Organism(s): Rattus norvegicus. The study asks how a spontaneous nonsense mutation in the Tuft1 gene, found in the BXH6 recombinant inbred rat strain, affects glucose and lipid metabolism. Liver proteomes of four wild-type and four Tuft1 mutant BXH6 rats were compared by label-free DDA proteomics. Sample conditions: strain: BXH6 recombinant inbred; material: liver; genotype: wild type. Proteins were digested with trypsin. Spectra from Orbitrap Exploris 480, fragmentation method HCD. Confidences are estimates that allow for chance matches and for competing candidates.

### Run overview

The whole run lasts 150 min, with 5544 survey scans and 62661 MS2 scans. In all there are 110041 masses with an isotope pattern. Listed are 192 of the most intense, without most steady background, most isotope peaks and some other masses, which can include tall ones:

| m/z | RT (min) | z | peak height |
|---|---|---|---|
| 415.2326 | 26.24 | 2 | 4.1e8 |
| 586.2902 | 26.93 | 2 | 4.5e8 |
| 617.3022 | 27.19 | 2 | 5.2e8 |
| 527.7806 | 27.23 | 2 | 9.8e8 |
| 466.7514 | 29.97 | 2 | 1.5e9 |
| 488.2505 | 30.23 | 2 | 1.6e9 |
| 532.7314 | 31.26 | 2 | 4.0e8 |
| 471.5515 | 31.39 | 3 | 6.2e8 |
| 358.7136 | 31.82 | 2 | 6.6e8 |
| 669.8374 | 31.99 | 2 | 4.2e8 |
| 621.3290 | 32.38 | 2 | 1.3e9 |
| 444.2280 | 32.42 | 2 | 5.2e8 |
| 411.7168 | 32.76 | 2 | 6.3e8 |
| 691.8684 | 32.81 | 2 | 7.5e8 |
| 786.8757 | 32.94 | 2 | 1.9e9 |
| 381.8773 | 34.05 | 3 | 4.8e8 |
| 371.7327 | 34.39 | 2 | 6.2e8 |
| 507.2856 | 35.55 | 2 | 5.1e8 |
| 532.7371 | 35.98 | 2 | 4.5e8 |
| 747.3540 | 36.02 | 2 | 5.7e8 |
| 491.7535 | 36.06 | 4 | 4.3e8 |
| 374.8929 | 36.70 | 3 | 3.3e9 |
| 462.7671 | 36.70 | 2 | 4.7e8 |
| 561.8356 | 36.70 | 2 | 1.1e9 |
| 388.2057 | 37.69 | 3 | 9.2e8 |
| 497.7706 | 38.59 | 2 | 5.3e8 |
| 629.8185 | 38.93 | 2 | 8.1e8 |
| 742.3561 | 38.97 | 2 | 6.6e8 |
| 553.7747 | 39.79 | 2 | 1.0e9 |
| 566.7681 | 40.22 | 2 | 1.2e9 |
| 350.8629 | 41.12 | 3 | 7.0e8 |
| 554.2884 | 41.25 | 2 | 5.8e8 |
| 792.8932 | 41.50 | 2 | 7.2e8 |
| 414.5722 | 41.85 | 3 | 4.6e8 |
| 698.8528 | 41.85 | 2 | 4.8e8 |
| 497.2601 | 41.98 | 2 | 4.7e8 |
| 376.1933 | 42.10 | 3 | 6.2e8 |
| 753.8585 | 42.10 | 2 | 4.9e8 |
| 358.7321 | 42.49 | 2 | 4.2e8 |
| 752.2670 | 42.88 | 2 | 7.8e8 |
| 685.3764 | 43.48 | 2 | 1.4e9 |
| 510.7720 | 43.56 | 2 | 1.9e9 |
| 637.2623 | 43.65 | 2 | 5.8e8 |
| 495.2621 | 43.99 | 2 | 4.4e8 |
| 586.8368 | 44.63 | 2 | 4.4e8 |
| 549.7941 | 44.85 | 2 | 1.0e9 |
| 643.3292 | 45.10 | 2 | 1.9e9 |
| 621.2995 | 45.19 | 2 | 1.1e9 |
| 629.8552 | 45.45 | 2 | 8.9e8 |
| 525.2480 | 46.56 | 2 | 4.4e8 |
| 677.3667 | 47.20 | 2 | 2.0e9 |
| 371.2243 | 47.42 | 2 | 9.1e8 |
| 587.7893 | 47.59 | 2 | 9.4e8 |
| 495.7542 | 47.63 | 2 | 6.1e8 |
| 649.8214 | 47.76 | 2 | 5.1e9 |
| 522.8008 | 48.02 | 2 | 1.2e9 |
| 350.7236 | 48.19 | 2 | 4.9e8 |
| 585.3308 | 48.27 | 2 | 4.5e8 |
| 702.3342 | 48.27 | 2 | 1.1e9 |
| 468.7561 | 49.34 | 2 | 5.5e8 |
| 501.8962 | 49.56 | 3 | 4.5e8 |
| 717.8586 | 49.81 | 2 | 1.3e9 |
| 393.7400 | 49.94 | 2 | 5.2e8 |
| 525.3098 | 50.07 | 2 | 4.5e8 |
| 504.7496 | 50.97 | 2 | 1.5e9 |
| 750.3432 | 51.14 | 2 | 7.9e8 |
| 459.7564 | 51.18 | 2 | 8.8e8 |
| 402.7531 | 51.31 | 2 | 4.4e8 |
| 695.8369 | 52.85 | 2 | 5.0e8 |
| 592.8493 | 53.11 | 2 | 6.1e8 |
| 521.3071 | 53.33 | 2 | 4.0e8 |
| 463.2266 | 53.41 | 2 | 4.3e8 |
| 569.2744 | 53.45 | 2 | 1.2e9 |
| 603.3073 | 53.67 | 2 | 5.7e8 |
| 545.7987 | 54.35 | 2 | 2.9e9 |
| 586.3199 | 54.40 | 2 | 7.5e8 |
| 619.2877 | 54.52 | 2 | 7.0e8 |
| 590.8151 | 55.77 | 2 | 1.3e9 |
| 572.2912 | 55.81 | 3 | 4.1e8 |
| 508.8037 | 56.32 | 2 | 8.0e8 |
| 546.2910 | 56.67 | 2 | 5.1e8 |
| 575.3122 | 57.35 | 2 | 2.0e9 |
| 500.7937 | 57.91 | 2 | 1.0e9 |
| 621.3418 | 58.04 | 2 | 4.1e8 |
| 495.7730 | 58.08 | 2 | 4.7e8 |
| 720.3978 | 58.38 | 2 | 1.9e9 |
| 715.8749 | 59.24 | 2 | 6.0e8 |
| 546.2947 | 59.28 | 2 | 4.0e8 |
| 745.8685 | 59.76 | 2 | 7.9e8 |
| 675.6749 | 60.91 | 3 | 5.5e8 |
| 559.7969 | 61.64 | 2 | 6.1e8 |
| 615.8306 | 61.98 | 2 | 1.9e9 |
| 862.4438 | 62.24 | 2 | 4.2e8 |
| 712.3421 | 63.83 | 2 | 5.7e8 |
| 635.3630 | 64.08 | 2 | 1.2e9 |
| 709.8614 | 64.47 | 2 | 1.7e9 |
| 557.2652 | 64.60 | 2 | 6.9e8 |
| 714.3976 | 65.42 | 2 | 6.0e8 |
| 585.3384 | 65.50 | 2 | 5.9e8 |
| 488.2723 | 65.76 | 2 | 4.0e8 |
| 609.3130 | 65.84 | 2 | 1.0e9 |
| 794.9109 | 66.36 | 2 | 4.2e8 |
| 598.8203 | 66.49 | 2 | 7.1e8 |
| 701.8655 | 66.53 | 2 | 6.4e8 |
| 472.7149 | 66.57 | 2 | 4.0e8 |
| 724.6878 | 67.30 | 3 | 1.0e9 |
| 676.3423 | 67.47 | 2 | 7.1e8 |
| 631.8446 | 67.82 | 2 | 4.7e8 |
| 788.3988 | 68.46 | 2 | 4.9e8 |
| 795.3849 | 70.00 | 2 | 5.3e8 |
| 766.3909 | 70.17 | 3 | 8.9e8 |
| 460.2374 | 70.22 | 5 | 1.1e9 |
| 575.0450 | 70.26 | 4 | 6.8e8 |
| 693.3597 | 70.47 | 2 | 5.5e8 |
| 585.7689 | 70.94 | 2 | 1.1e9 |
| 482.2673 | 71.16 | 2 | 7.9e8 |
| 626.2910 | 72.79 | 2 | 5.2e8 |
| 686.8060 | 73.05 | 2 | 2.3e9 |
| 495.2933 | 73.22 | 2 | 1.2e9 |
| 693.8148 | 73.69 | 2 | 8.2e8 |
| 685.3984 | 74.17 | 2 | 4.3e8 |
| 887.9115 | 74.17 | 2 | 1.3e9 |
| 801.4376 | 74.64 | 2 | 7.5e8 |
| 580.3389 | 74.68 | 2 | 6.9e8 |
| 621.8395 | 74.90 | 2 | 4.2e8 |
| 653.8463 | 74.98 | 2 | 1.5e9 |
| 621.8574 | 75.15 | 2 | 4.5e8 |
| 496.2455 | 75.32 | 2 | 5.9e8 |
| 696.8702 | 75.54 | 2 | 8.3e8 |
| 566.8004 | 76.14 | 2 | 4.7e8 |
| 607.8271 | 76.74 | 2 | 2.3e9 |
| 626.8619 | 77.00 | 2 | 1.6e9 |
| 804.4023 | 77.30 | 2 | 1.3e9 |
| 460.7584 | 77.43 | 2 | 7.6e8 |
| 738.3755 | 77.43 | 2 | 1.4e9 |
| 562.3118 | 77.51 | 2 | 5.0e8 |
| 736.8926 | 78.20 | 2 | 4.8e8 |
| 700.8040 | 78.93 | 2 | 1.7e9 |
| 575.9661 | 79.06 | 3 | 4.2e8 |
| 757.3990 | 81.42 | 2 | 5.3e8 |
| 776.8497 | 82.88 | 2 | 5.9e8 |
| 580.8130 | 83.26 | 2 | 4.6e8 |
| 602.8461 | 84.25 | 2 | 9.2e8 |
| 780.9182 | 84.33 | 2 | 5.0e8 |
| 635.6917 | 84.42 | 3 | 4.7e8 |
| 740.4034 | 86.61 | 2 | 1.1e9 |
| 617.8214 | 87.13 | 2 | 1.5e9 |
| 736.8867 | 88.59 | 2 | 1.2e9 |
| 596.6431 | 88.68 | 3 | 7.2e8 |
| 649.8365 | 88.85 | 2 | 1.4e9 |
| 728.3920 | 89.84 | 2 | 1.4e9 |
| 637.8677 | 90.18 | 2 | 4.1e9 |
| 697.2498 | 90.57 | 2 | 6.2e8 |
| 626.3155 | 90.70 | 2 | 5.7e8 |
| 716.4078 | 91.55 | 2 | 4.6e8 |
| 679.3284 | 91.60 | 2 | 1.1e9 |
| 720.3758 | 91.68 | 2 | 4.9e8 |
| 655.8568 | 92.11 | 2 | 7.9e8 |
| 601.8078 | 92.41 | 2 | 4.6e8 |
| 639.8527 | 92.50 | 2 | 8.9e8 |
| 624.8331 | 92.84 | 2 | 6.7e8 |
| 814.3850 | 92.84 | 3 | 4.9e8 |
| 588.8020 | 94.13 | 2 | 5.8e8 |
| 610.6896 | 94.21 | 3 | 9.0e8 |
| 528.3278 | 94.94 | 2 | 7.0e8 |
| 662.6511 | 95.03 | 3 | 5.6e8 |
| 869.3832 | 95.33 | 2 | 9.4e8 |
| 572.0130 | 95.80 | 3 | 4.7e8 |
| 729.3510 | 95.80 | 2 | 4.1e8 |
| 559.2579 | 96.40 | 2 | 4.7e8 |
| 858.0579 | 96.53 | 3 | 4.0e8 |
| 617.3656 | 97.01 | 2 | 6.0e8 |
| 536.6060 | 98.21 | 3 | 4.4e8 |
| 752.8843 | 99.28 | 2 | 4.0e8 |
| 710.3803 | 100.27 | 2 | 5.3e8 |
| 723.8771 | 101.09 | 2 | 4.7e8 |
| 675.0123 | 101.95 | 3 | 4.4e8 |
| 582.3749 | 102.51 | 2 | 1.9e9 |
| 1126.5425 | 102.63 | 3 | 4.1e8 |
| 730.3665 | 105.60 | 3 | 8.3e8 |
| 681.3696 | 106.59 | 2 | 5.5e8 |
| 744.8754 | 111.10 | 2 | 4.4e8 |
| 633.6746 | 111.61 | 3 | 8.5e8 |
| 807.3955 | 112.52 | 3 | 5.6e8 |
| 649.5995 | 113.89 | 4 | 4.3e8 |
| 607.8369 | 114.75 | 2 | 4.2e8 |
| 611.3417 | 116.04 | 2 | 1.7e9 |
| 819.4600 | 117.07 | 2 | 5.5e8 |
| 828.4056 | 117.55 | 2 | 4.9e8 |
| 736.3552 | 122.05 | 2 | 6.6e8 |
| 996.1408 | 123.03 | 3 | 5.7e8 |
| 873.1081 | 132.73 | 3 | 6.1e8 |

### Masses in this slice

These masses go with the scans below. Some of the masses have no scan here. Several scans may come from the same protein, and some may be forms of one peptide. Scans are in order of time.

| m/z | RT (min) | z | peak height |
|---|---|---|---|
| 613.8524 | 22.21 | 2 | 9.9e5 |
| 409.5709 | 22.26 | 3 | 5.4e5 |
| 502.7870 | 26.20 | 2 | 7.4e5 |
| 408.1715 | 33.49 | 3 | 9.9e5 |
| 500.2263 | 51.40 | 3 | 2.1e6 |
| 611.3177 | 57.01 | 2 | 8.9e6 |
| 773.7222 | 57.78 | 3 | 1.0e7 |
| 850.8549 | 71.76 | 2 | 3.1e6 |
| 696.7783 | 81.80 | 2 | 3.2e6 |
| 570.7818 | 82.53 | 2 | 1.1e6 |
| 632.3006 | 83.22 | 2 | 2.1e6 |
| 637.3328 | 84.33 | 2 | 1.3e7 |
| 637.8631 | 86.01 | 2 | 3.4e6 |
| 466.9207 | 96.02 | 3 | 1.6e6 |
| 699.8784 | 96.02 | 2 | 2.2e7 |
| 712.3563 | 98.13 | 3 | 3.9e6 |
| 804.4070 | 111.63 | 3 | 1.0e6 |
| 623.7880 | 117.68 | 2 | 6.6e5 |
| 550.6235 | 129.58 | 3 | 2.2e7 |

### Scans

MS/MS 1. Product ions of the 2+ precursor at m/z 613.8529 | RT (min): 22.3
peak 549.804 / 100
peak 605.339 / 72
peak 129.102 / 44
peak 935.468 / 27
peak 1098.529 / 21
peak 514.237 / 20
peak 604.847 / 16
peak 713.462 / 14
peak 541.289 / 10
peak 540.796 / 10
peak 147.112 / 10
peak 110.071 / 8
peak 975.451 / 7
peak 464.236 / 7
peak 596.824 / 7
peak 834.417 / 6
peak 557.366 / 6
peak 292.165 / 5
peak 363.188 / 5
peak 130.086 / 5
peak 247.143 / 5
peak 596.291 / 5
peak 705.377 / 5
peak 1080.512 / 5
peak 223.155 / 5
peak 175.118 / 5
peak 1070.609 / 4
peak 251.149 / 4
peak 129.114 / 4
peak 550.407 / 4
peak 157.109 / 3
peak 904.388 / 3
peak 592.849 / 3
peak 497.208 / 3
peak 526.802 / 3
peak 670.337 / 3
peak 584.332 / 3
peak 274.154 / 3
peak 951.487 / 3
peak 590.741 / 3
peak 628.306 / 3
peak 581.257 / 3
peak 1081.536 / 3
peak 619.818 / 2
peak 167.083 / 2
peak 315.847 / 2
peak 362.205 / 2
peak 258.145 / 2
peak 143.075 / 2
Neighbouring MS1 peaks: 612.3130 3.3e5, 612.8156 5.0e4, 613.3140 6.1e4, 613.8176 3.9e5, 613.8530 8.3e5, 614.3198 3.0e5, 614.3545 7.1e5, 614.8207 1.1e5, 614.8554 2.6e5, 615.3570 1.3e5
Peaks accounted for:
y1 +K 147.112
y5 557.366
y6 +R 713.462
b4 514.237
b5 +R 670.337
b9++ 540.796
y1-H2O 129.102
y1-NH3 130.086
y9-H2O++ 526.802
b4-NH3 497.208
a1 129.114
prec-H2O++ 604.847
prec-NH3++ 605.339
Candidate sequences:
1) RNQDRPSLLK, high, 90%
From: Ceramide synthase 2 (Cers2, G3V8V4)

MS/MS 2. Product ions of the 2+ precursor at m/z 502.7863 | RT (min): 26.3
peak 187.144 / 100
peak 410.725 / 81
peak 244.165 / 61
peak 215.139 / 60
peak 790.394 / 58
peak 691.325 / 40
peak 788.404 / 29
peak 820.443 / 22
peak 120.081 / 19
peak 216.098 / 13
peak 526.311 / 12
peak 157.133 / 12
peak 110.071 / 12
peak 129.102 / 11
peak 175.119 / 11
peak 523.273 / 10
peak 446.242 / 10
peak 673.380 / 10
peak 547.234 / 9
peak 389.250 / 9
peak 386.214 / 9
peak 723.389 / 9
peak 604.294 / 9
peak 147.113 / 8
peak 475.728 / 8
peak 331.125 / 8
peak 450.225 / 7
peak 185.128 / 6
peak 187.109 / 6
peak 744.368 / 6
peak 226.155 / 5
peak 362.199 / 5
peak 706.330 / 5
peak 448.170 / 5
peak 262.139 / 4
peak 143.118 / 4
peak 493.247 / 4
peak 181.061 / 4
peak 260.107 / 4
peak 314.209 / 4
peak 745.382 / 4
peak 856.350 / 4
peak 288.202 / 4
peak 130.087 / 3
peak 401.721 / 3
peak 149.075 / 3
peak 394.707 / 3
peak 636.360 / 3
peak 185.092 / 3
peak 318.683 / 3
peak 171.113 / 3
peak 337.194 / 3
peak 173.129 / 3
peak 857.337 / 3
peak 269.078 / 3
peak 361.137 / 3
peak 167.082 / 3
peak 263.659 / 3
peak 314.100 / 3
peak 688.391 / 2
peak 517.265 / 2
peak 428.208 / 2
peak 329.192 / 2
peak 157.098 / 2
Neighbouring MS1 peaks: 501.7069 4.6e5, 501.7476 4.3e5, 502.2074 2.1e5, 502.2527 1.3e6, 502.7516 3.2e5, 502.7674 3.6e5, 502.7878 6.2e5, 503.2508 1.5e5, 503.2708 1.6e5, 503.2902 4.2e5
Peaks accounted for:
y1 +R 175.119
y3 +GP 329.192
y4 +G 386.214
y5 +H 523.273
y5++ 262.139
y6 +L 636.360
y6++ 318.683
y7 +S 723.389
y7++ 362.199
y8 +P 820.443
y8++ 410.725
y9++ +A 446.242
b2 +LA 185.128
y8-H2O++ 401.721
a2 157.133
imm H 110.071
Candidate sequences:
1) LAPSLHGGPR, very high, 99%
From: Cadherin-5 (Cdh5, F1M7E5)
Probably co-isolated: SQDFHTLR/2 at m/z 502.25, with b2 216.098, y2 288.202, b3 331.125, y3 389.250, y4 526.311, y5 673.380, y6 788.404

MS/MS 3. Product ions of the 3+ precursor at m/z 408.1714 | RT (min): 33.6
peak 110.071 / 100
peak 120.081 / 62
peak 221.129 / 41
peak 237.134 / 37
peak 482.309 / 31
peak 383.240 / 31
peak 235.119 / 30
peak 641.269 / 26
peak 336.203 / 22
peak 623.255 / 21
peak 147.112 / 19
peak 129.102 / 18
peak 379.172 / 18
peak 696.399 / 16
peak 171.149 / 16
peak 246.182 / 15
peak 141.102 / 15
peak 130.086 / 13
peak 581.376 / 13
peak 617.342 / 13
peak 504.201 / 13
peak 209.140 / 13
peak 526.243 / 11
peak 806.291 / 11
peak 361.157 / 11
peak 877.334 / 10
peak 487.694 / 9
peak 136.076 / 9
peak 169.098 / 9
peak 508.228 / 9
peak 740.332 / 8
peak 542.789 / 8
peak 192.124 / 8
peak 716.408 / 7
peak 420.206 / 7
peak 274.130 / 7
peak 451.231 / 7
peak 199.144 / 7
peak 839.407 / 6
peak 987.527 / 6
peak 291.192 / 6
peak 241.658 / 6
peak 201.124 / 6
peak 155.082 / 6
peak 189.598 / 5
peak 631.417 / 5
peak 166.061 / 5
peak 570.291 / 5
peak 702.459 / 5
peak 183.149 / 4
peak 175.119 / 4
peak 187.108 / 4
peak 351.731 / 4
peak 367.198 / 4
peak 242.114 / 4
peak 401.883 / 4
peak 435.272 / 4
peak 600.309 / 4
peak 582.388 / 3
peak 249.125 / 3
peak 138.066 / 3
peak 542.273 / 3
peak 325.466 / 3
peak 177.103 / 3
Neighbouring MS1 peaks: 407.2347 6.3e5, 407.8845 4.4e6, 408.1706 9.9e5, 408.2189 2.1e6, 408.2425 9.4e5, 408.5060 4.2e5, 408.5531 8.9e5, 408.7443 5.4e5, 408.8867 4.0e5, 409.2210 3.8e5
Peaks accounted for:
y1 +K 147.112
y5 542.273
y7 +C[+45.9877]D 806.291
y8 +A 877.334
y9++ +P 487.694
y9+++ 325.466
b2 +TF 249.125
y1-H2O 129.102
y1-NH3 130.086
a2 221.129
imm H 110.071
imm F 120.081
Candidate sequences:
1) TFPAC[+45.9877]DGSHNK, very high, 98%
From: CDGSH iron-sulfur domain-containing protein 2 (Cisd2, A0ABK0LB68)
Probably co-isolated: HPGSFDVVHVK/3 at m/z 407.88, with b2 235.119, y2 246.182, b4 379.172, y3 383.240, y4 482.309, b5 526.243, y5 581.376, b6 641.269, b7 740.332, b8 839.407, y9 987.527

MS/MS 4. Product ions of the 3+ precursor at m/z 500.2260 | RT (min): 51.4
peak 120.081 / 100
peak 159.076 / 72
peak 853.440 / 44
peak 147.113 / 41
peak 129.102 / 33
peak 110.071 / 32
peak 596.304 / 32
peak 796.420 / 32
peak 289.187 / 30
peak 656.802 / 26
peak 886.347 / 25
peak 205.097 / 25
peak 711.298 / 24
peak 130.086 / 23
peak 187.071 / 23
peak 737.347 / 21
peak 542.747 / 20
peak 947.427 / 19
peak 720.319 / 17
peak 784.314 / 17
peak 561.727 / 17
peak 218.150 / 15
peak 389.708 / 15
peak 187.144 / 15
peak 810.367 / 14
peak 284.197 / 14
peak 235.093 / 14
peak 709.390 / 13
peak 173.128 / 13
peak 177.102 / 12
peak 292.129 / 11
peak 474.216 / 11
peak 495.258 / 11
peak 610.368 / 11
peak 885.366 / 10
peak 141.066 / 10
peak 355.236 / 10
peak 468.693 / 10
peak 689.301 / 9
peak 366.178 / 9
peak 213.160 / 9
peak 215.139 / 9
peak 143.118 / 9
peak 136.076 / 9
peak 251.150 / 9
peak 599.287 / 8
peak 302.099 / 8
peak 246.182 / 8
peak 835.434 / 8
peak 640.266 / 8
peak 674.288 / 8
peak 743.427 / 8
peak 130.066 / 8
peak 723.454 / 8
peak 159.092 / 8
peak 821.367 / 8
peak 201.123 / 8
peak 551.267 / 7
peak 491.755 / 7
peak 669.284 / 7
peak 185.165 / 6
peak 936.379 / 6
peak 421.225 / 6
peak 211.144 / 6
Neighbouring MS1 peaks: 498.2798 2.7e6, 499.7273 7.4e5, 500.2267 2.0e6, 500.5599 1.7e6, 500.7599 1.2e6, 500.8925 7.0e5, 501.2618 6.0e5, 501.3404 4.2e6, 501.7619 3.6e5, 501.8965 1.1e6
Peaks accounted for:
y1 +K 147.113
y2 +V 246.182
y5 +C[+45.9877]NM 640.266
y6 +A 711.298
y7 +V 810.367
y8 +H 947.427
y8++ 474.216
y9++ +H 542.747
y10++ +L 599.287
y11++ +D 656.802
b2 +DA 187.071
b3 +D 302.099
b6 +LHH 689.301
b10++ 561.727
y1-H2O 129.102
y1-NH3 130.086
a2 159.076
int DLH 366.178
imm H 110.071
Candidate sequences:
1) DADLHHVAC[+45.9877]NMVK, very high, 99%
From: Similar to human chromosome 1 open reading frame 50 (C5h1orf50, D4A7G9)

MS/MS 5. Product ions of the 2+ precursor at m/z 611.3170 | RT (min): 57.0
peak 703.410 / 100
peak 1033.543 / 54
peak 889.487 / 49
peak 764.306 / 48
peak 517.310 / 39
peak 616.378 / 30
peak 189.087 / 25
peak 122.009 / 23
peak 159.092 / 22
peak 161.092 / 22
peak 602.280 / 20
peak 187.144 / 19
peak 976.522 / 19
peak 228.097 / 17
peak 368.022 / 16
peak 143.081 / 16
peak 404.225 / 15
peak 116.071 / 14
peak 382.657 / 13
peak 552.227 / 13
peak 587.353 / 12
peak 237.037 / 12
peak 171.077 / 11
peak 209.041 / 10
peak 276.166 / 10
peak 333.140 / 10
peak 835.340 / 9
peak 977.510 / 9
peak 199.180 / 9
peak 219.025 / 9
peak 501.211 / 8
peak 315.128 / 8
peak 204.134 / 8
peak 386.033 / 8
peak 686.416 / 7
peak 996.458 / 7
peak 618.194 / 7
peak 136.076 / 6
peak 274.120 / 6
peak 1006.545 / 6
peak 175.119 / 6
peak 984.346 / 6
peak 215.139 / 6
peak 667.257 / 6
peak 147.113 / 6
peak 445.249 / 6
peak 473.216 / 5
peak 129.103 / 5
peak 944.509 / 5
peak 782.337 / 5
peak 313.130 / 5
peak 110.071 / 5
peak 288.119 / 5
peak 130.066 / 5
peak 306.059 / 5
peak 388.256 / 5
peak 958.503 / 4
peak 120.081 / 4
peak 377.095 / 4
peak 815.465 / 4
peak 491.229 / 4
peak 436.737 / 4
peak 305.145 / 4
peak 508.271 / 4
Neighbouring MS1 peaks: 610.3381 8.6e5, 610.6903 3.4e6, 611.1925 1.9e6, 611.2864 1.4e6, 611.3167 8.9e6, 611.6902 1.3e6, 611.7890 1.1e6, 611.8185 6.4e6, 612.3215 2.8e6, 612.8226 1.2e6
Peaks accounted for:
y1 +R 175.119
y2 +T 276.166
y3 +Q 404.225
y4 +L 517.310
y5 +V 616.378
y6 +S 703.410
y7 +W 889.487
y7++ 445.249
y8 +S 976.522
y9 +G 1033.543
b2 +ST 189.087
b4 +GS 333.140
y7-NH3++ 436.737
y8-H2O 958.503
y9-H2O++ 508.271
b2-H2O 171.077
b3-H2O 228.097
b4-H2O 315.128
b5-H2O 501.211
a2 161.092
a4 305.145
int SW 274.120
imm W 159.092
Candidate sequences:
1) STGSWSVLQTR, very high, 99%
From: Complement factor B (Cfb, A6KTM2)
Probably co-isolated: QC[+45.9877]EEVAQALGK/2 at m/z 611.29, with y1 147.113, y2 204.134, y4 388.256, y6 587.353, y7 686.416, y8 815.465, y9 944.509

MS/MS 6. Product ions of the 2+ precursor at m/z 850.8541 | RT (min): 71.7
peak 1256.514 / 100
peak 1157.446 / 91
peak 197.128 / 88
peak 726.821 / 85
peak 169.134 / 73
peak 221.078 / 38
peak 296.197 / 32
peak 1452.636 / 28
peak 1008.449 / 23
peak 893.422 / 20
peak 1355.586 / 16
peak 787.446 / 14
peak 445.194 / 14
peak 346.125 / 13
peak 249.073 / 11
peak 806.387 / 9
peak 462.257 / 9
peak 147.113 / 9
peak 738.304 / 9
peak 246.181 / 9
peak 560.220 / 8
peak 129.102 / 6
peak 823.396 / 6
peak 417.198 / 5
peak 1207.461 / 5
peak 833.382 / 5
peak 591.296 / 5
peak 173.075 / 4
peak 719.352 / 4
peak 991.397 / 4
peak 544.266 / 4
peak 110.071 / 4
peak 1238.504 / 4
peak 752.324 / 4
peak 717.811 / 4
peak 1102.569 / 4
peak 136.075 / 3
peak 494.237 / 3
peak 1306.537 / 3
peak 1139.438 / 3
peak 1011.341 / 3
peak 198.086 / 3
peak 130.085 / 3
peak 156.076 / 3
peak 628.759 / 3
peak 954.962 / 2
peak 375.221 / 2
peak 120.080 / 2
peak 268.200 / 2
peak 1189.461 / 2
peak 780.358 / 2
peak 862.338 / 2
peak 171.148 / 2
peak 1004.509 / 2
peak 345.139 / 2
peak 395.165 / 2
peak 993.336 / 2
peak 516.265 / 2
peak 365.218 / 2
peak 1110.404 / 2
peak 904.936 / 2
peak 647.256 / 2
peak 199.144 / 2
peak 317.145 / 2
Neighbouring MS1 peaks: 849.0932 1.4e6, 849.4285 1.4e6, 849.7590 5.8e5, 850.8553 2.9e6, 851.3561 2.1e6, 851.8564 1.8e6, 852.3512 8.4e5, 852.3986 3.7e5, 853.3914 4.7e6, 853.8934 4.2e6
Peaks accounted for:
y1 +K 147.113
y2 +V 246.181
y3 +E 375.221
y4 +S 462.257
y5 +E 591.296
y6 +Q 719.352
y7 +S 806.387
y8 +S 893.422
y9 +D 1008.449
y10 +C[+45.9877] 1157.446
y11 +V 1256.514
y11++ 628.759
y12 +V 1355.586
y13 +P 1452.636
y13++ 726.821
b2 +C[+45.9877]V 249.073
b3 +P 346.125
b4 +V 445.194
b5 +V 544.266
b10 1110.404
y1-H2O 129.102
y1-NH3 130.085
y10-H2O 1139.438
y11-H2O 1238.504
y13-H2O++ 717.811
a2 221.078
a4 417.198
a5 516.265
int VP-CO 169.134
int VV-CO 171.148
int VP 197.128
int VV 199.144
int VPV 296.197
int SQE 345.139
int PVVC[+45.9877]D 560.220
int PVVC[+45.9877]DS 647.256
Candidate sequences:
1) C[+45.9877]VPVVC[+45.9877]DSSQESEVK, very high, 99%
From: Dehydrogenase/reductase SDR family member 1 (Dhrs1, F7F1T8)

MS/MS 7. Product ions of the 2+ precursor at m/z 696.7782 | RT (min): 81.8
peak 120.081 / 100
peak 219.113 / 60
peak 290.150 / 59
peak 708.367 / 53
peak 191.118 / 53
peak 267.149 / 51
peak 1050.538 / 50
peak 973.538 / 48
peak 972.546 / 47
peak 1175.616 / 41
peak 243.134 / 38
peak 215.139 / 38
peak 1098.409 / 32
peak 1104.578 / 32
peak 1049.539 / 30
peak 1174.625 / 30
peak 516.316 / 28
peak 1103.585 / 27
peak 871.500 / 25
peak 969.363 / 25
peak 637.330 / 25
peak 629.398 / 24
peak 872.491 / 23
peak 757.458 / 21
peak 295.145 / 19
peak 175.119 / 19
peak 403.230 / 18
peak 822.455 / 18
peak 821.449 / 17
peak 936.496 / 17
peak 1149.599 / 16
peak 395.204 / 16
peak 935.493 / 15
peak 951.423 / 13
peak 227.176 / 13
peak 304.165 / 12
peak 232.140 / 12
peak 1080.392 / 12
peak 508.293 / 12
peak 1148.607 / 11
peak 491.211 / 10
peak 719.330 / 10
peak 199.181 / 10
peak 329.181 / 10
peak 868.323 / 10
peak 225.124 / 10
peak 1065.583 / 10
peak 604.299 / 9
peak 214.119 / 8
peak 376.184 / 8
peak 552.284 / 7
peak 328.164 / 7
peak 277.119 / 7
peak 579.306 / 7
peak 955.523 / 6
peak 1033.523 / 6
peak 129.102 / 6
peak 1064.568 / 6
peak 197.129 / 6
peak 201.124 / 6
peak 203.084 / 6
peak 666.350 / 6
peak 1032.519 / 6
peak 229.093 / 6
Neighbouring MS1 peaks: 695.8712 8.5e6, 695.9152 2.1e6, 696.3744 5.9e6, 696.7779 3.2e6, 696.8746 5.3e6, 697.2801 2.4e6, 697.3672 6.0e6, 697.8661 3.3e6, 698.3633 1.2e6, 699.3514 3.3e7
Peaks accounted for:
y3 +NDK 376.184
y4 +D 491.211
y5 +L 604.299
y6 +D 719.330
y7 +C[+45.9877] 868.323
y8 +T 969.363
y9 +E 1098.409
b2 +FF 295.145
y1-H2O 129.102
y9-H2O 1080.392
a2 267.149
imm F 120.081
Candidate sequences:
1) FFETC[+45.9877]DLDNDK, very high, 99%
From: SPARC (Sparc, P16975)
Probably co-isolated: ELVNNLAEIYGR/2 at m/z 695.87, with y1 175.119, y2 232.140, b2 243.134, y3 395.204, y4 508.293, y5 637.330, y6 708.367, y7 821.449, y8 935.493, y9 1049.539, y10 1148.607

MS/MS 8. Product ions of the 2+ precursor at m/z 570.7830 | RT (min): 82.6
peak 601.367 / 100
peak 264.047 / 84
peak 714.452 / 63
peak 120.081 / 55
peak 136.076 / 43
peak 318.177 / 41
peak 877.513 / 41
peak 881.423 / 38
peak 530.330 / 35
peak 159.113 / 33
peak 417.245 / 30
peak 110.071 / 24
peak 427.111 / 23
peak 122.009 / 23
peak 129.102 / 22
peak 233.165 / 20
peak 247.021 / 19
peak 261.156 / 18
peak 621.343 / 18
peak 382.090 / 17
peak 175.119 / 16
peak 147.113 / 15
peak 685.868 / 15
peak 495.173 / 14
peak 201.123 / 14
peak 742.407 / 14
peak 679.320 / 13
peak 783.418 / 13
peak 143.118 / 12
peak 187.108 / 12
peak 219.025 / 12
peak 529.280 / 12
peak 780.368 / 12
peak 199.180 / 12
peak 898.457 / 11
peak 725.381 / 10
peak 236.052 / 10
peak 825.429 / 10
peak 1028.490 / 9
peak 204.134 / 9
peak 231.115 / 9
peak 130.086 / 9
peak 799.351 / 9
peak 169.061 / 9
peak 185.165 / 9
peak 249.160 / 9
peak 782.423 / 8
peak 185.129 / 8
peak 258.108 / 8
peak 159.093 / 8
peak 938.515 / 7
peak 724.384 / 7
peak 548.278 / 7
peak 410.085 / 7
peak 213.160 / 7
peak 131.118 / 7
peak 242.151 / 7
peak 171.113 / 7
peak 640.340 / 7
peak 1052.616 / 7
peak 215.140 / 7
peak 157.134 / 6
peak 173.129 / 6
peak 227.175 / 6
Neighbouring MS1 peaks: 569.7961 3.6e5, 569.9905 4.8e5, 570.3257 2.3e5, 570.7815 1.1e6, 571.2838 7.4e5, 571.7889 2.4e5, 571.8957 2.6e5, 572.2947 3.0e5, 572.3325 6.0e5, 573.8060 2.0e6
Peaks accounted for:
y1 +K 147.113
y2 +G 204.134
y3 +G 261.156
y4 +G 318.177
y5 +V 417.245
y6 +L 530.330
y7 +A 601.367
y8 +L 714.452
y9 +Y 877.513
b2 +C[+45.9877]N 264.047
b3 +Y 427.111
y1-H2O 129.102
y1-NH3 130.086
y2-NH3 187.108
b2-NH3 247.021
b3-NH3 410.085
a1 122.009
a2 236.052
int LA-CO 157.134
int LA 185.129
int LV-CO 185.165
int LV 213.160
imm Y 136.076
Candidate sequences:
1) C[+45.9877]NYLALVGGGK, very high, 99%
From: WD repeat domain phosphoinositide-interacting protein 3 (Wdr45b, Q2MCP5)

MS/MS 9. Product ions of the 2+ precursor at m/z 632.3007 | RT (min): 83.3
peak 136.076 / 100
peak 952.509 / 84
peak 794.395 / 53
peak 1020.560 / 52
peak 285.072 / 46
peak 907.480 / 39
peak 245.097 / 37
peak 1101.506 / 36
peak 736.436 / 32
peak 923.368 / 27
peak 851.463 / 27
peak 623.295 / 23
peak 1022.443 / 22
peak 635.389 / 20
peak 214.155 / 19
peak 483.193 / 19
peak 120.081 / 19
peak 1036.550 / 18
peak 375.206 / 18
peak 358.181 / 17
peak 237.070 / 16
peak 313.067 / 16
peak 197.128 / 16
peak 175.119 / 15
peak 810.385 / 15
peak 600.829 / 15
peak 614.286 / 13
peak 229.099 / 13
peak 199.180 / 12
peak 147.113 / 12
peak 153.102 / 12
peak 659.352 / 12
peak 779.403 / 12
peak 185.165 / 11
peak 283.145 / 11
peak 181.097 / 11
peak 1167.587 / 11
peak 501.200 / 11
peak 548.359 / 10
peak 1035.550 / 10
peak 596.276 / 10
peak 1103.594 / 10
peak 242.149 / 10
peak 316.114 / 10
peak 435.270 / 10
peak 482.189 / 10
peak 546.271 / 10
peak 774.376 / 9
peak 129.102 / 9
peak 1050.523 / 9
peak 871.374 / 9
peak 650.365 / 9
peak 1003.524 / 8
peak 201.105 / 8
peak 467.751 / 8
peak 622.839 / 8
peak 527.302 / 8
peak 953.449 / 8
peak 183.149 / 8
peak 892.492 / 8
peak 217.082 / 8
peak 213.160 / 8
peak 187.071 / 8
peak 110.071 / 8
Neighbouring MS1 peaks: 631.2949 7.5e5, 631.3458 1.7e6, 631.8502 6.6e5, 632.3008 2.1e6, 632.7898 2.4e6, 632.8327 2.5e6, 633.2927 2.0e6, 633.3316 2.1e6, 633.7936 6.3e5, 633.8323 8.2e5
Peaks accounted for:
y1 +K 147.113
y3 +PM 375.206
y5 +GN 546.271
y6 +L 659.352
y7 +D 774.376
y8 +C[+45.9877] 923.368
y9 +V 1022.443
b2 +QL 242.149
y1-H2O 129.102
y3-NH3 358.181
b8-H2O 871.374
a2 214.155
prec-H2O++ 623.295
Candidate sequences:
1) QLVC[+45.9877]DLGNPMK, very high, 99%
From: Integrin subunit alpha 5 (Itga5, A0A0G2K1E2)
Probably co-isolated: YC[+45.9877]TDTSIIFR/2 at m/z 632.79, with y1 175.119, b2 313.067, y3 435.270, y5 635.389, y6 736.436, y7 851.463, y8 952.509, y9 1101.506

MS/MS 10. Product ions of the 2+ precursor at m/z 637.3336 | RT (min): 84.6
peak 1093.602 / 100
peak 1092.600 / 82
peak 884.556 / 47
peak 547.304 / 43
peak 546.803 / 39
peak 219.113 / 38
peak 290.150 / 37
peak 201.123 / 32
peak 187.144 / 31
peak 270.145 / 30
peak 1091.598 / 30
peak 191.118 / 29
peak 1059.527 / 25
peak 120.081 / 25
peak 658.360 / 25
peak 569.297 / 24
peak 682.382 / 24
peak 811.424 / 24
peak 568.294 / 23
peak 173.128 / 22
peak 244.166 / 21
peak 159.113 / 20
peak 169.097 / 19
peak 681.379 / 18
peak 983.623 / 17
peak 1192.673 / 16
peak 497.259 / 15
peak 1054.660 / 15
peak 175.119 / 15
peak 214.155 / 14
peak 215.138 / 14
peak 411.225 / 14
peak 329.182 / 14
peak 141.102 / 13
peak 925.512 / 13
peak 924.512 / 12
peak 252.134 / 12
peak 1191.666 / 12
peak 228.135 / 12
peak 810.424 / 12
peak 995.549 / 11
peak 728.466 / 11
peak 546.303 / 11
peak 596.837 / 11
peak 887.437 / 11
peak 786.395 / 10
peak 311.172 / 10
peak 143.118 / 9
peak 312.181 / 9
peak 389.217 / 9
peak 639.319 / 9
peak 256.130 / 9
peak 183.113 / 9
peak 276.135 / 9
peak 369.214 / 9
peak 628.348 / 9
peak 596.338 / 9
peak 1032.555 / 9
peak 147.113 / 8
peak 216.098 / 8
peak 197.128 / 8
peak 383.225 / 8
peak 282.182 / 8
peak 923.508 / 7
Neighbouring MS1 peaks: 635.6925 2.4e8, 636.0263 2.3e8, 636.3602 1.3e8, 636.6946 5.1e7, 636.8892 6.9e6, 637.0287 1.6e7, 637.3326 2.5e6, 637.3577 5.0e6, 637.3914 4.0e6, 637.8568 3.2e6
Peaks accounted for:
y1 +R 175.119
y5 639.319
y6 +F 786.395
y7 +T 887.437
y9 +TA 1059.527
b2 +TI 215.138
b2-H2O 197.128
b4-H2O 369.214
a2 187.144
imm F 120.081
Candidate sequences:
1) TITATFGYPFR, high, 90%
From: Synaptophysin-like protein, isoform CRA_b (Sypl, A6HB72)

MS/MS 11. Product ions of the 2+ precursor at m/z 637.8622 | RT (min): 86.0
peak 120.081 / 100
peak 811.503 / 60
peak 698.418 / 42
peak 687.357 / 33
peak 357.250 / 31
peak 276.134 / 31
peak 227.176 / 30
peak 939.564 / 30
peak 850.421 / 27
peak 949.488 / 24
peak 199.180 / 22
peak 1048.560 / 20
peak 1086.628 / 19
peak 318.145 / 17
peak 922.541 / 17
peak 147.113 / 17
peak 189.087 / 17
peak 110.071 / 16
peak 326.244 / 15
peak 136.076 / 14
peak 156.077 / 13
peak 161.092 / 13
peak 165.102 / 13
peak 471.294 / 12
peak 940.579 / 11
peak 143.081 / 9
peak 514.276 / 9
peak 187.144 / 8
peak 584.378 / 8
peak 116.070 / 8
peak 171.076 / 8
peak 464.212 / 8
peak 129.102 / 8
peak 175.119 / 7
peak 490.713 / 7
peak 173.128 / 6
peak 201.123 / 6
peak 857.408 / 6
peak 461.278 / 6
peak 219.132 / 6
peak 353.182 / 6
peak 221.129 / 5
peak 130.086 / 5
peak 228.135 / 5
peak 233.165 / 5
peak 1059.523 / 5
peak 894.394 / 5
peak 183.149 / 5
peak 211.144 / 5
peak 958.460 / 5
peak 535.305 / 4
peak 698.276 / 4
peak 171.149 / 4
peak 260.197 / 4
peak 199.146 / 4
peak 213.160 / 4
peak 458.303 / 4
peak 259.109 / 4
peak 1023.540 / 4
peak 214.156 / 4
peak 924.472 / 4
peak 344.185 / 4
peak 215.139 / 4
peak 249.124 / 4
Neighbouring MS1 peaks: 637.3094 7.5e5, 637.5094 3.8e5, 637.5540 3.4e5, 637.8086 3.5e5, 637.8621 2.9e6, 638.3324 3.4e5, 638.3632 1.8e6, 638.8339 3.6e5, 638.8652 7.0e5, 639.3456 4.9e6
Peaks accounted for:
y1 +K 147.113
y2 +L 260.197
y3 +P 357.250
y4 +N 471.294
y5 +L 584.378
y6 +N 698.418
y7 +I 811.503
y8 +Q 939.564
y9 +F 1086.628
b2 +ST 189.087
b4 +FQ 464.212
y1-H2O 129.102
y1-NH3 130.086
y8-NH3 922.541
y9-NH3++ 535.305
b2-H2O 171.076
b3-H2O 318.145
a2 161.092
int PL-CO 183.149
int PL 211.144
int TF-CO 221.129
int IN 228.135
int TF 249.124
int FQ 276.134
imm F 120.081
Candidate sequences:
1) STFQINLNPLK, very high, 99%
From: Synaptophysin-like protein, isoform CRA_b (Sypl, A6HB72)

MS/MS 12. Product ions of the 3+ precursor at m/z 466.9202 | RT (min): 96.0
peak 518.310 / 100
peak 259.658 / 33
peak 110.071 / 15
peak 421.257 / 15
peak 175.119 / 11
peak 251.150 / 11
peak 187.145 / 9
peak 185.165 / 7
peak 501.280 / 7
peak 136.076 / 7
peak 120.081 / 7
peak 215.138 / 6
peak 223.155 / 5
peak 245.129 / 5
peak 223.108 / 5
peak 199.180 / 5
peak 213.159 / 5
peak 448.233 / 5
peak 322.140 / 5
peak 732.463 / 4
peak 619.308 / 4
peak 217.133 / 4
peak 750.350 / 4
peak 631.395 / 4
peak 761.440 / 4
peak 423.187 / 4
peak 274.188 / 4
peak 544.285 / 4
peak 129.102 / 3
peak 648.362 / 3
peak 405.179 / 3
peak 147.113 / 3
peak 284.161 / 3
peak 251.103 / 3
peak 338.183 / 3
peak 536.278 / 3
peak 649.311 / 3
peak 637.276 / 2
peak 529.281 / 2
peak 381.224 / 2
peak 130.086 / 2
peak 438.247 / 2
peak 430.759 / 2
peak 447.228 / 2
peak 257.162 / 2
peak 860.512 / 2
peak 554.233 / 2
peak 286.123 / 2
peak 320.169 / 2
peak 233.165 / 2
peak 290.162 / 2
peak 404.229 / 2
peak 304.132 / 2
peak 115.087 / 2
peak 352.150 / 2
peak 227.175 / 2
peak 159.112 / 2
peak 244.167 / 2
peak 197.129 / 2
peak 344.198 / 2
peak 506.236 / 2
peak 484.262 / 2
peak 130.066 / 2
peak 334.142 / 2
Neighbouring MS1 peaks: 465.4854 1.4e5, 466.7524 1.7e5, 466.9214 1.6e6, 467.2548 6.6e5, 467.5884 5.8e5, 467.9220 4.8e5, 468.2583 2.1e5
Peaks accounted for:
y1 +R 175.119
y2 +V 274.188
y3 +F 421.257
y4 +P 518.310
y4++ 259.658
y5 +I 631.395
b2 +LT 215.138
b5 +SYA 536.278
y2-NH3 257.162
y3-NH3 404.229
y4-NH3 501.280
b2-H2O 197.129
b3-H2O 284.161
b4-H2O 447.228
b6-H2O 649.311
b7-H2O 750.350
a2 187.145
int PF-CO 217.133
int SY-CO 223.108
int PF 245.129
int SY 251.103
int AMT-H2O 286.123
int AMT 304.132
int SYA 322.140
int TSY-H2O 334.142
int PFV 344.198
int TSY 352.150
int TSYA 423.187
imm F 120.081
imm Y 136.076
Candidate sequences:
1) LTSYAMTIPFVR, very high, 99%
From: Trifunctional enzyme subunit alpha, mitochondrial (Hadha, Q64428)

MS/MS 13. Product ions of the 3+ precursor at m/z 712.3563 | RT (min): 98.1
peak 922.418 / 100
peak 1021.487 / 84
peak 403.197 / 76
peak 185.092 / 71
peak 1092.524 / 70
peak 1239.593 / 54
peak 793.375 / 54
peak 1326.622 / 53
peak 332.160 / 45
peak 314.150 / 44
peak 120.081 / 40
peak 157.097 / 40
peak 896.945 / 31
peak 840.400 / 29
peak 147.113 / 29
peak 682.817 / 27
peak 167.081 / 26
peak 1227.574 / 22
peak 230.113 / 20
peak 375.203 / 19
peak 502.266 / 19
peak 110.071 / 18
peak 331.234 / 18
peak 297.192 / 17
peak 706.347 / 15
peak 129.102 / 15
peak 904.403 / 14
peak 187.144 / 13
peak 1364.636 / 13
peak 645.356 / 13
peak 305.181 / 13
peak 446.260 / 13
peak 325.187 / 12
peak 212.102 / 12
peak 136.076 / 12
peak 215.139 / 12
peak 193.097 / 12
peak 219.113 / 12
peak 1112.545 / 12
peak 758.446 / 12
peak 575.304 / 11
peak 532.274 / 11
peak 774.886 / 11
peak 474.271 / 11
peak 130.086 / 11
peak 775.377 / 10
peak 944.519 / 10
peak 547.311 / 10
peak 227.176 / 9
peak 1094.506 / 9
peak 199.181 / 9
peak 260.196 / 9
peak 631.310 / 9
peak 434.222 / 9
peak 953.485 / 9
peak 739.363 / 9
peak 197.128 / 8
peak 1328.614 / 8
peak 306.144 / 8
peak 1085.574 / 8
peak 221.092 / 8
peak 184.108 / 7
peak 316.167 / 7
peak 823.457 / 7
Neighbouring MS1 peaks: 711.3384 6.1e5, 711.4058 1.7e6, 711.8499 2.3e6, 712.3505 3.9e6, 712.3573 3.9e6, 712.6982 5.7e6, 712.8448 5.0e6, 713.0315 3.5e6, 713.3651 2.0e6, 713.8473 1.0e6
Peaks accounted for:
y1 +K 147.113
y3 +SA 305.181
y4 +E 434.222
y5 +L 547.311
y7 +YL 823.457
y10 +SSD 1112.545
y11 +D 1227.574
y12 +H 1364.636
y12++ 682.817
y13++ +L 739.363
y14++ +A 774.886
y15++ +M 840.400
y16++ +I 896.945
y17++ +L 953.485
b3 +AGT 230.113
y1-H2O 129.102
y1-NH3 130.086
b3-H2O 212.102
b4-H2O 325.187
int IMA 316.167
imm H 110.071
imm Y 136.076
Candidate sequences:
1) AGTLIMALHDSSDYLLESAK, high, 90%
From: Ceramide synthase 2 (Cers2, G3V8V4)

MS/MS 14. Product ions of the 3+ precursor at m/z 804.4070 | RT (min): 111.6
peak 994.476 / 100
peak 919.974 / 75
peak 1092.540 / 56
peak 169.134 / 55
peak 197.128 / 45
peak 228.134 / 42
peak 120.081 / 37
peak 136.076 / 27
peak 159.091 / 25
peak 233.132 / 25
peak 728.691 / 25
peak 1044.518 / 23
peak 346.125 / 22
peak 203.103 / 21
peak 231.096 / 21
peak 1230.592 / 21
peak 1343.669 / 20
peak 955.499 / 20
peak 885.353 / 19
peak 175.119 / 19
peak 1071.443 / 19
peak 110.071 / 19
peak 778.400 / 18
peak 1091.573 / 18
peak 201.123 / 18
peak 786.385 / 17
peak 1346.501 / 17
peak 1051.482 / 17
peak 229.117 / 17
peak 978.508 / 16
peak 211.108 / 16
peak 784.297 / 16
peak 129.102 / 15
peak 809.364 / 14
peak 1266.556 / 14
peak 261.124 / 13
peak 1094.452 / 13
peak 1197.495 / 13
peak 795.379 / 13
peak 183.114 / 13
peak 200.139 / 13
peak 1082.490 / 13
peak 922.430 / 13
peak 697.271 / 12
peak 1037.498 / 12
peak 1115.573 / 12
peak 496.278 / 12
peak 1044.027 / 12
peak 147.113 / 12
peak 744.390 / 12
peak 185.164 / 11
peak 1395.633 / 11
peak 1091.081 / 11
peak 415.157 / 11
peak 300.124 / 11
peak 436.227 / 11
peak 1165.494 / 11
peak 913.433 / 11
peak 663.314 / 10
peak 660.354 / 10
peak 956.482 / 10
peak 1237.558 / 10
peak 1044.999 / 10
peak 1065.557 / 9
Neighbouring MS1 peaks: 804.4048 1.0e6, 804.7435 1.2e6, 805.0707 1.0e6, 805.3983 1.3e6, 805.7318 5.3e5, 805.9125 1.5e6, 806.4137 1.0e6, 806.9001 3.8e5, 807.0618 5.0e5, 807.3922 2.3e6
Peaks accounted for:
y1 +R 175.119
y3 +FN 436.227
y8 978.508
y9 +H 1115.573
y10 +D 1230.592
y11 +I 1343.669
y13++ +LV 778.400
y16++ +PAD 919.974
y17++ +C[+45.9877] 994.476
y18++ +V 1044.027
y19++ +P 1092.540
y19+++ 728.691
b2 +IN 228.134
b2-NH3 211.108
b10-NH3 1051.482
a2 200.139
int PVC[+45.9877] 346.125
int PADLV 496.278
imm H 110.071
imm F 120.081
Candidate sequences:
1) INPVC[+45.9877]PADLVIDHSIQVDFNR, very high, 99%
From: a variant or close relative of Cytoplasmic aconitate hydratase (Aco1, Q63270)

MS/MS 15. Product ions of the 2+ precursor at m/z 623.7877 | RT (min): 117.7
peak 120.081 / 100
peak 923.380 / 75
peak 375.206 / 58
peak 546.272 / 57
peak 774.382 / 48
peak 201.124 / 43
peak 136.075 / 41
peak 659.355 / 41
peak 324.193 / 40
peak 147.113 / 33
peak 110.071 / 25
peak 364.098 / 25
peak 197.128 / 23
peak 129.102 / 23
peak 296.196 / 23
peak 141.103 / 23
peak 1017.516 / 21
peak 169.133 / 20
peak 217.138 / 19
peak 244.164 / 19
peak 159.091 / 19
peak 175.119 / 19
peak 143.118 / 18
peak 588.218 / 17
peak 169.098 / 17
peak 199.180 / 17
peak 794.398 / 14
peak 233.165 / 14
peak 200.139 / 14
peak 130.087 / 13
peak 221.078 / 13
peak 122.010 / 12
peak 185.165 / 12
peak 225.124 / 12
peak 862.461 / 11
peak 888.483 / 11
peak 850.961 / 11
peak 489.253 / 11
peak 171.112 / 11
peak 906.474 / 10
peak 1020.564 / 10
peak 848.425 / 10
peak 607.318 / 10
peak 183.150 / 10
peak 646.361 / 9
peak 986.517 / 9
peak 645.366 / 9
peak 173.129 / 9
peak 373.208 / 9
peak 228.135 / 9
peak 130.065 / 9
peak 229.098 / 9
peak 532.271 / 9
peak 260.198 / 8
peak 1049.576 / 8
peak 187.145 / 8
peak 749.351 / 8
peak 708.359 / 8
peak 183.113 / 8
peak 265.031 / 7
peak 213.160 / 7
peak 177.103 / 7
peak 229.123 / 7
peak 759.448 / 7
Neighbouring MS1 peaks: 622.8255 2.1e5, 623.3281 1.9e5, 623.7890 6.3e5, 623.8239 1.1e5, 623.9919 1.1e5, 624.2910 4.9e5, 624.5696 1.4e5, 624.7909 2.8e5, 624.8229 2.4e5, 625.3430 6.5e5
Relative to scan 9, this peptide measures about 17.03 Da lighter. The peaks in common include scan 9's y1, y3, y5, y6, y7 and y8. Moved by the same mass: scan 9's b2 to 225.124.
Peaks accounted for:
y1 +K 147.113
y3 +PM 375.206
y4 +N 489.253
y5 +G 546.272
y6 +L 659.355
y7 +D 774.382
y8 +C[+45.9877] 923.380
b2 +[-17.0265]-QL 225.124
b3 +V 324.193
b5 +C[+45.9877]D 588.218
y1-H2O 129.102
y1-NH3 130.087
a2 197.128
a3 296.196
int VC[+45.9877]D 364.098
Candidate sequences:
1) [-17.0265]-QLVC[+45.9877]DLGNPMK, very high, 99%
From: Integrin subunit alpha 5 (Itga5, A0A0G2K1E2)

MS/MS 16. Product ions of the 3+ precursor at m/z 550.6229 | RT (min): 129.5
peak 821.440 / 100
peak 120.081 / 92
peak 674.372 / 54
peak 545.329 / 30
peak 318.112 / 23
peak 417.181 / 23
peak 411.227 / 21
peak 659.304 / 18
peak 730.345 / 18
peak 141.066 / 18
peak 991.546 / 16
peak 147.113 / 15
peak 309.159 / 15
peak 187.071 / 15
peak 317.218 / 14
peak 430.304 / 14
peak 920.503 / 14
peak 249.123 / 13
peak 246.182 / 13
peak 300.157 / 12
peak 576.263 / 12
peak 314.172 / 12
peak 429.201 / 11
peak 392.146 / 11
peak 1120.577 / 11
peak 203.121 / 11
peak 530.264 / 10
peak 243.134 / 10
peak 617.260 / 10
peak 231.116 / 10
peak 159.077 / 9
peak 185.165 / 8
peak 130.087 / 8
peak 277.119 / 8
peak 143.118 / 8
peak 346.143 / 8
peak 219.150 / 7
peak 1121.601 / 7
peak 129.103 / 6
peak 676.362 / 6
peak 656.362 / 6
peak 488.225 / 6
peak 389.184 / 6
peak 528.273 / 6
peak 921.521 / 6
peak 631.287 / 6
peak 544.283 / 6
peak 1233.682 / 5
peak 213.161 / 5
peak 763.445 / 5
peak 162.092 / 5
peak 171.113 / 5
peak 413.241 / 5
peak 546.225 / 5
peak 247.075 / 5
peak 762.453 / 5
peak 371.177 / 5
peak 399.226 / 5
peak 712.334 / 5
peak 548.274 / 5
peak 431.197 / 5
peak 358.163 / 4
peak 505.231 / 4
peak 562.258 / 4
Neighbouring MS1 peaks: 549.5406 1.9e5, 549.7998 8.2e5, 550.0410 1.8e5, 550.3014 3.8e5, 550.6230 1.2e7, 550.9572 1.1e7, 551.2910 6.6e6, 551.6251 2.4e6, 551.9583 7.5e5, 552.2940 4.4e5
Peaks accounted for:
y1 +K 147.113
y2 +V 246.182
y3 +A 317.218
y4 +L 430.304
y5 +D 545.329
y6 +E 674.372
y7 +F 821.440
y7++ 411.227
y8 +V 920.503
y9 +A 991.546
y10 +E 1120.577
y11 +I 1233.682
b2 +AD 187.071
b3 +M 318.112
b4 +V 417.181
b5 +I 530.264
b6 +E 659.304
b7 +A 730.345
y1-H2O 129.103
y1-NH3 130.087
y6-H2O 656.362
b7-H2O 712.334
a2 159.077
a4 389.184
int AV-CO 143.118
int AV 171.113
int VI-CO 185.165
int MV-CO 203.121
int VI 213.161
int MV 231.116
int IE 243.134
int DM 247.075
int FE-CO 249.123
int FE 277.119
int EAV 300.157
int IEA 314.172
int DMV 346.143
int EDL 358.163
int FED 392.146
int DLAV 399.226
int VIEA 413.241
int EDLA 429.201
int FEDL 505.231
imm F 120.081
Candidate sequences:
1) ADMVIEAVFEDLAVK, very high, 99%
From: Trifunctional enzyme subunit alpha, mitochondrial (Hadha, Q64428)

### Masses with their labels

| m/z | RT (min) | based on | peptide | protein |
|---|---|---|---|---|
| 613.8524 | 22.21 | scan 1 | RNQDRPSLLK | Cers2 |
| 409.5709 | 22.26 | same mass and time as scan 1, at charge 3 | RNQDRPSLLK | Cers2 |
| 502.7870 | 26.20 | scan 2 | LAPSLHGGPR | Cdh5 |
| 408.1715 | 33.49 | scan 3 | TFPAC[+45.9877]DGSHNK | Cisd2 |
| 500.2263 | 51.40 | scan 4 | DADLHHVAC[+45.9877]NMVK | C5h1orf50 |
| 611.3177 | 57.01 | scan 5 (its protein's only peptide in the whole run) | STGSWSVLQTR | Cfb (rests on one peptide) |
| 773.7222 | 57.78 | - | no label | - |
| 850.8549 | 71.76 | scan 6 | C[+45.9877]VPVVC[+45.9877]DSSQESEVK | Dhrs1 |
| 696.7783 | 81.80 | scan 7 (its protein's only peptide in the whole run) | FFETC[+45.9877]DLDNDK | Sparc (rests on one peptide) |
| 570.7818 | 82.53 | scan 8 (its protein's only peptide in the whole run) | C[+45.9877]NYLALVGGGK | Wdr45b (rests on one peptide) |
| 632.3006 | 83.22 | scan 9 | QLVC[+45.9877]DLGNPMK | Itga5 |
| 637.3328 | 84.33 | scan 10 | TITATFGYPFR | Sypl |
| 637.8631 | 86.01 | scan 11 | STFQINLNPLK | Sypl |
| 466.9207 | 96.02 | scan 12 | LTSYAMTIPFVR | Hadha |
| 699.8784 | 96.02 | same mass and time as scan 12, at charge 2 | LTSYAMTIPFVR | Hadha |
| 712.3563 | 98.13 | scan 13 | AGTLIMALHDSSDYLLESAK | Cers2 |
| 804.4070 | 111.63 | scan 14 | INPVC[+45.9877]PADLVIDHSIQVDFNR | a variant or close relative of Aco1 |
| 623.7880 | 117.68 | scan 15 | [-17.0265]-QLVC[+45.9877]DLGNPMK | Itga5 |
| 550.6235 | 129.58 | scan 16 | ADMVIEAVFEDLAVK | Hadha |

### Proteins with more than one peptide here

- Scans 1 and 13: 2 peptides of Ceramide synthase 2 (Cers2, G3V8V4). These scans cover residues 122-131 and 231-250 of its 380 residues.
- Scans 10 and 11: 2 peptides of Synaptophysin-like protein, isoform CRA_b (Sypl, A6HB72). These scans cover residues 2-12 and 55-65 of its 214 residues.
- Scans 12 and 16: 2 peptides of Trifunctional enzyme subunit alpha, mitochondrial (Hadha, Q64428). These scans cover residues 268-279 and 441-455 of its 763 residues.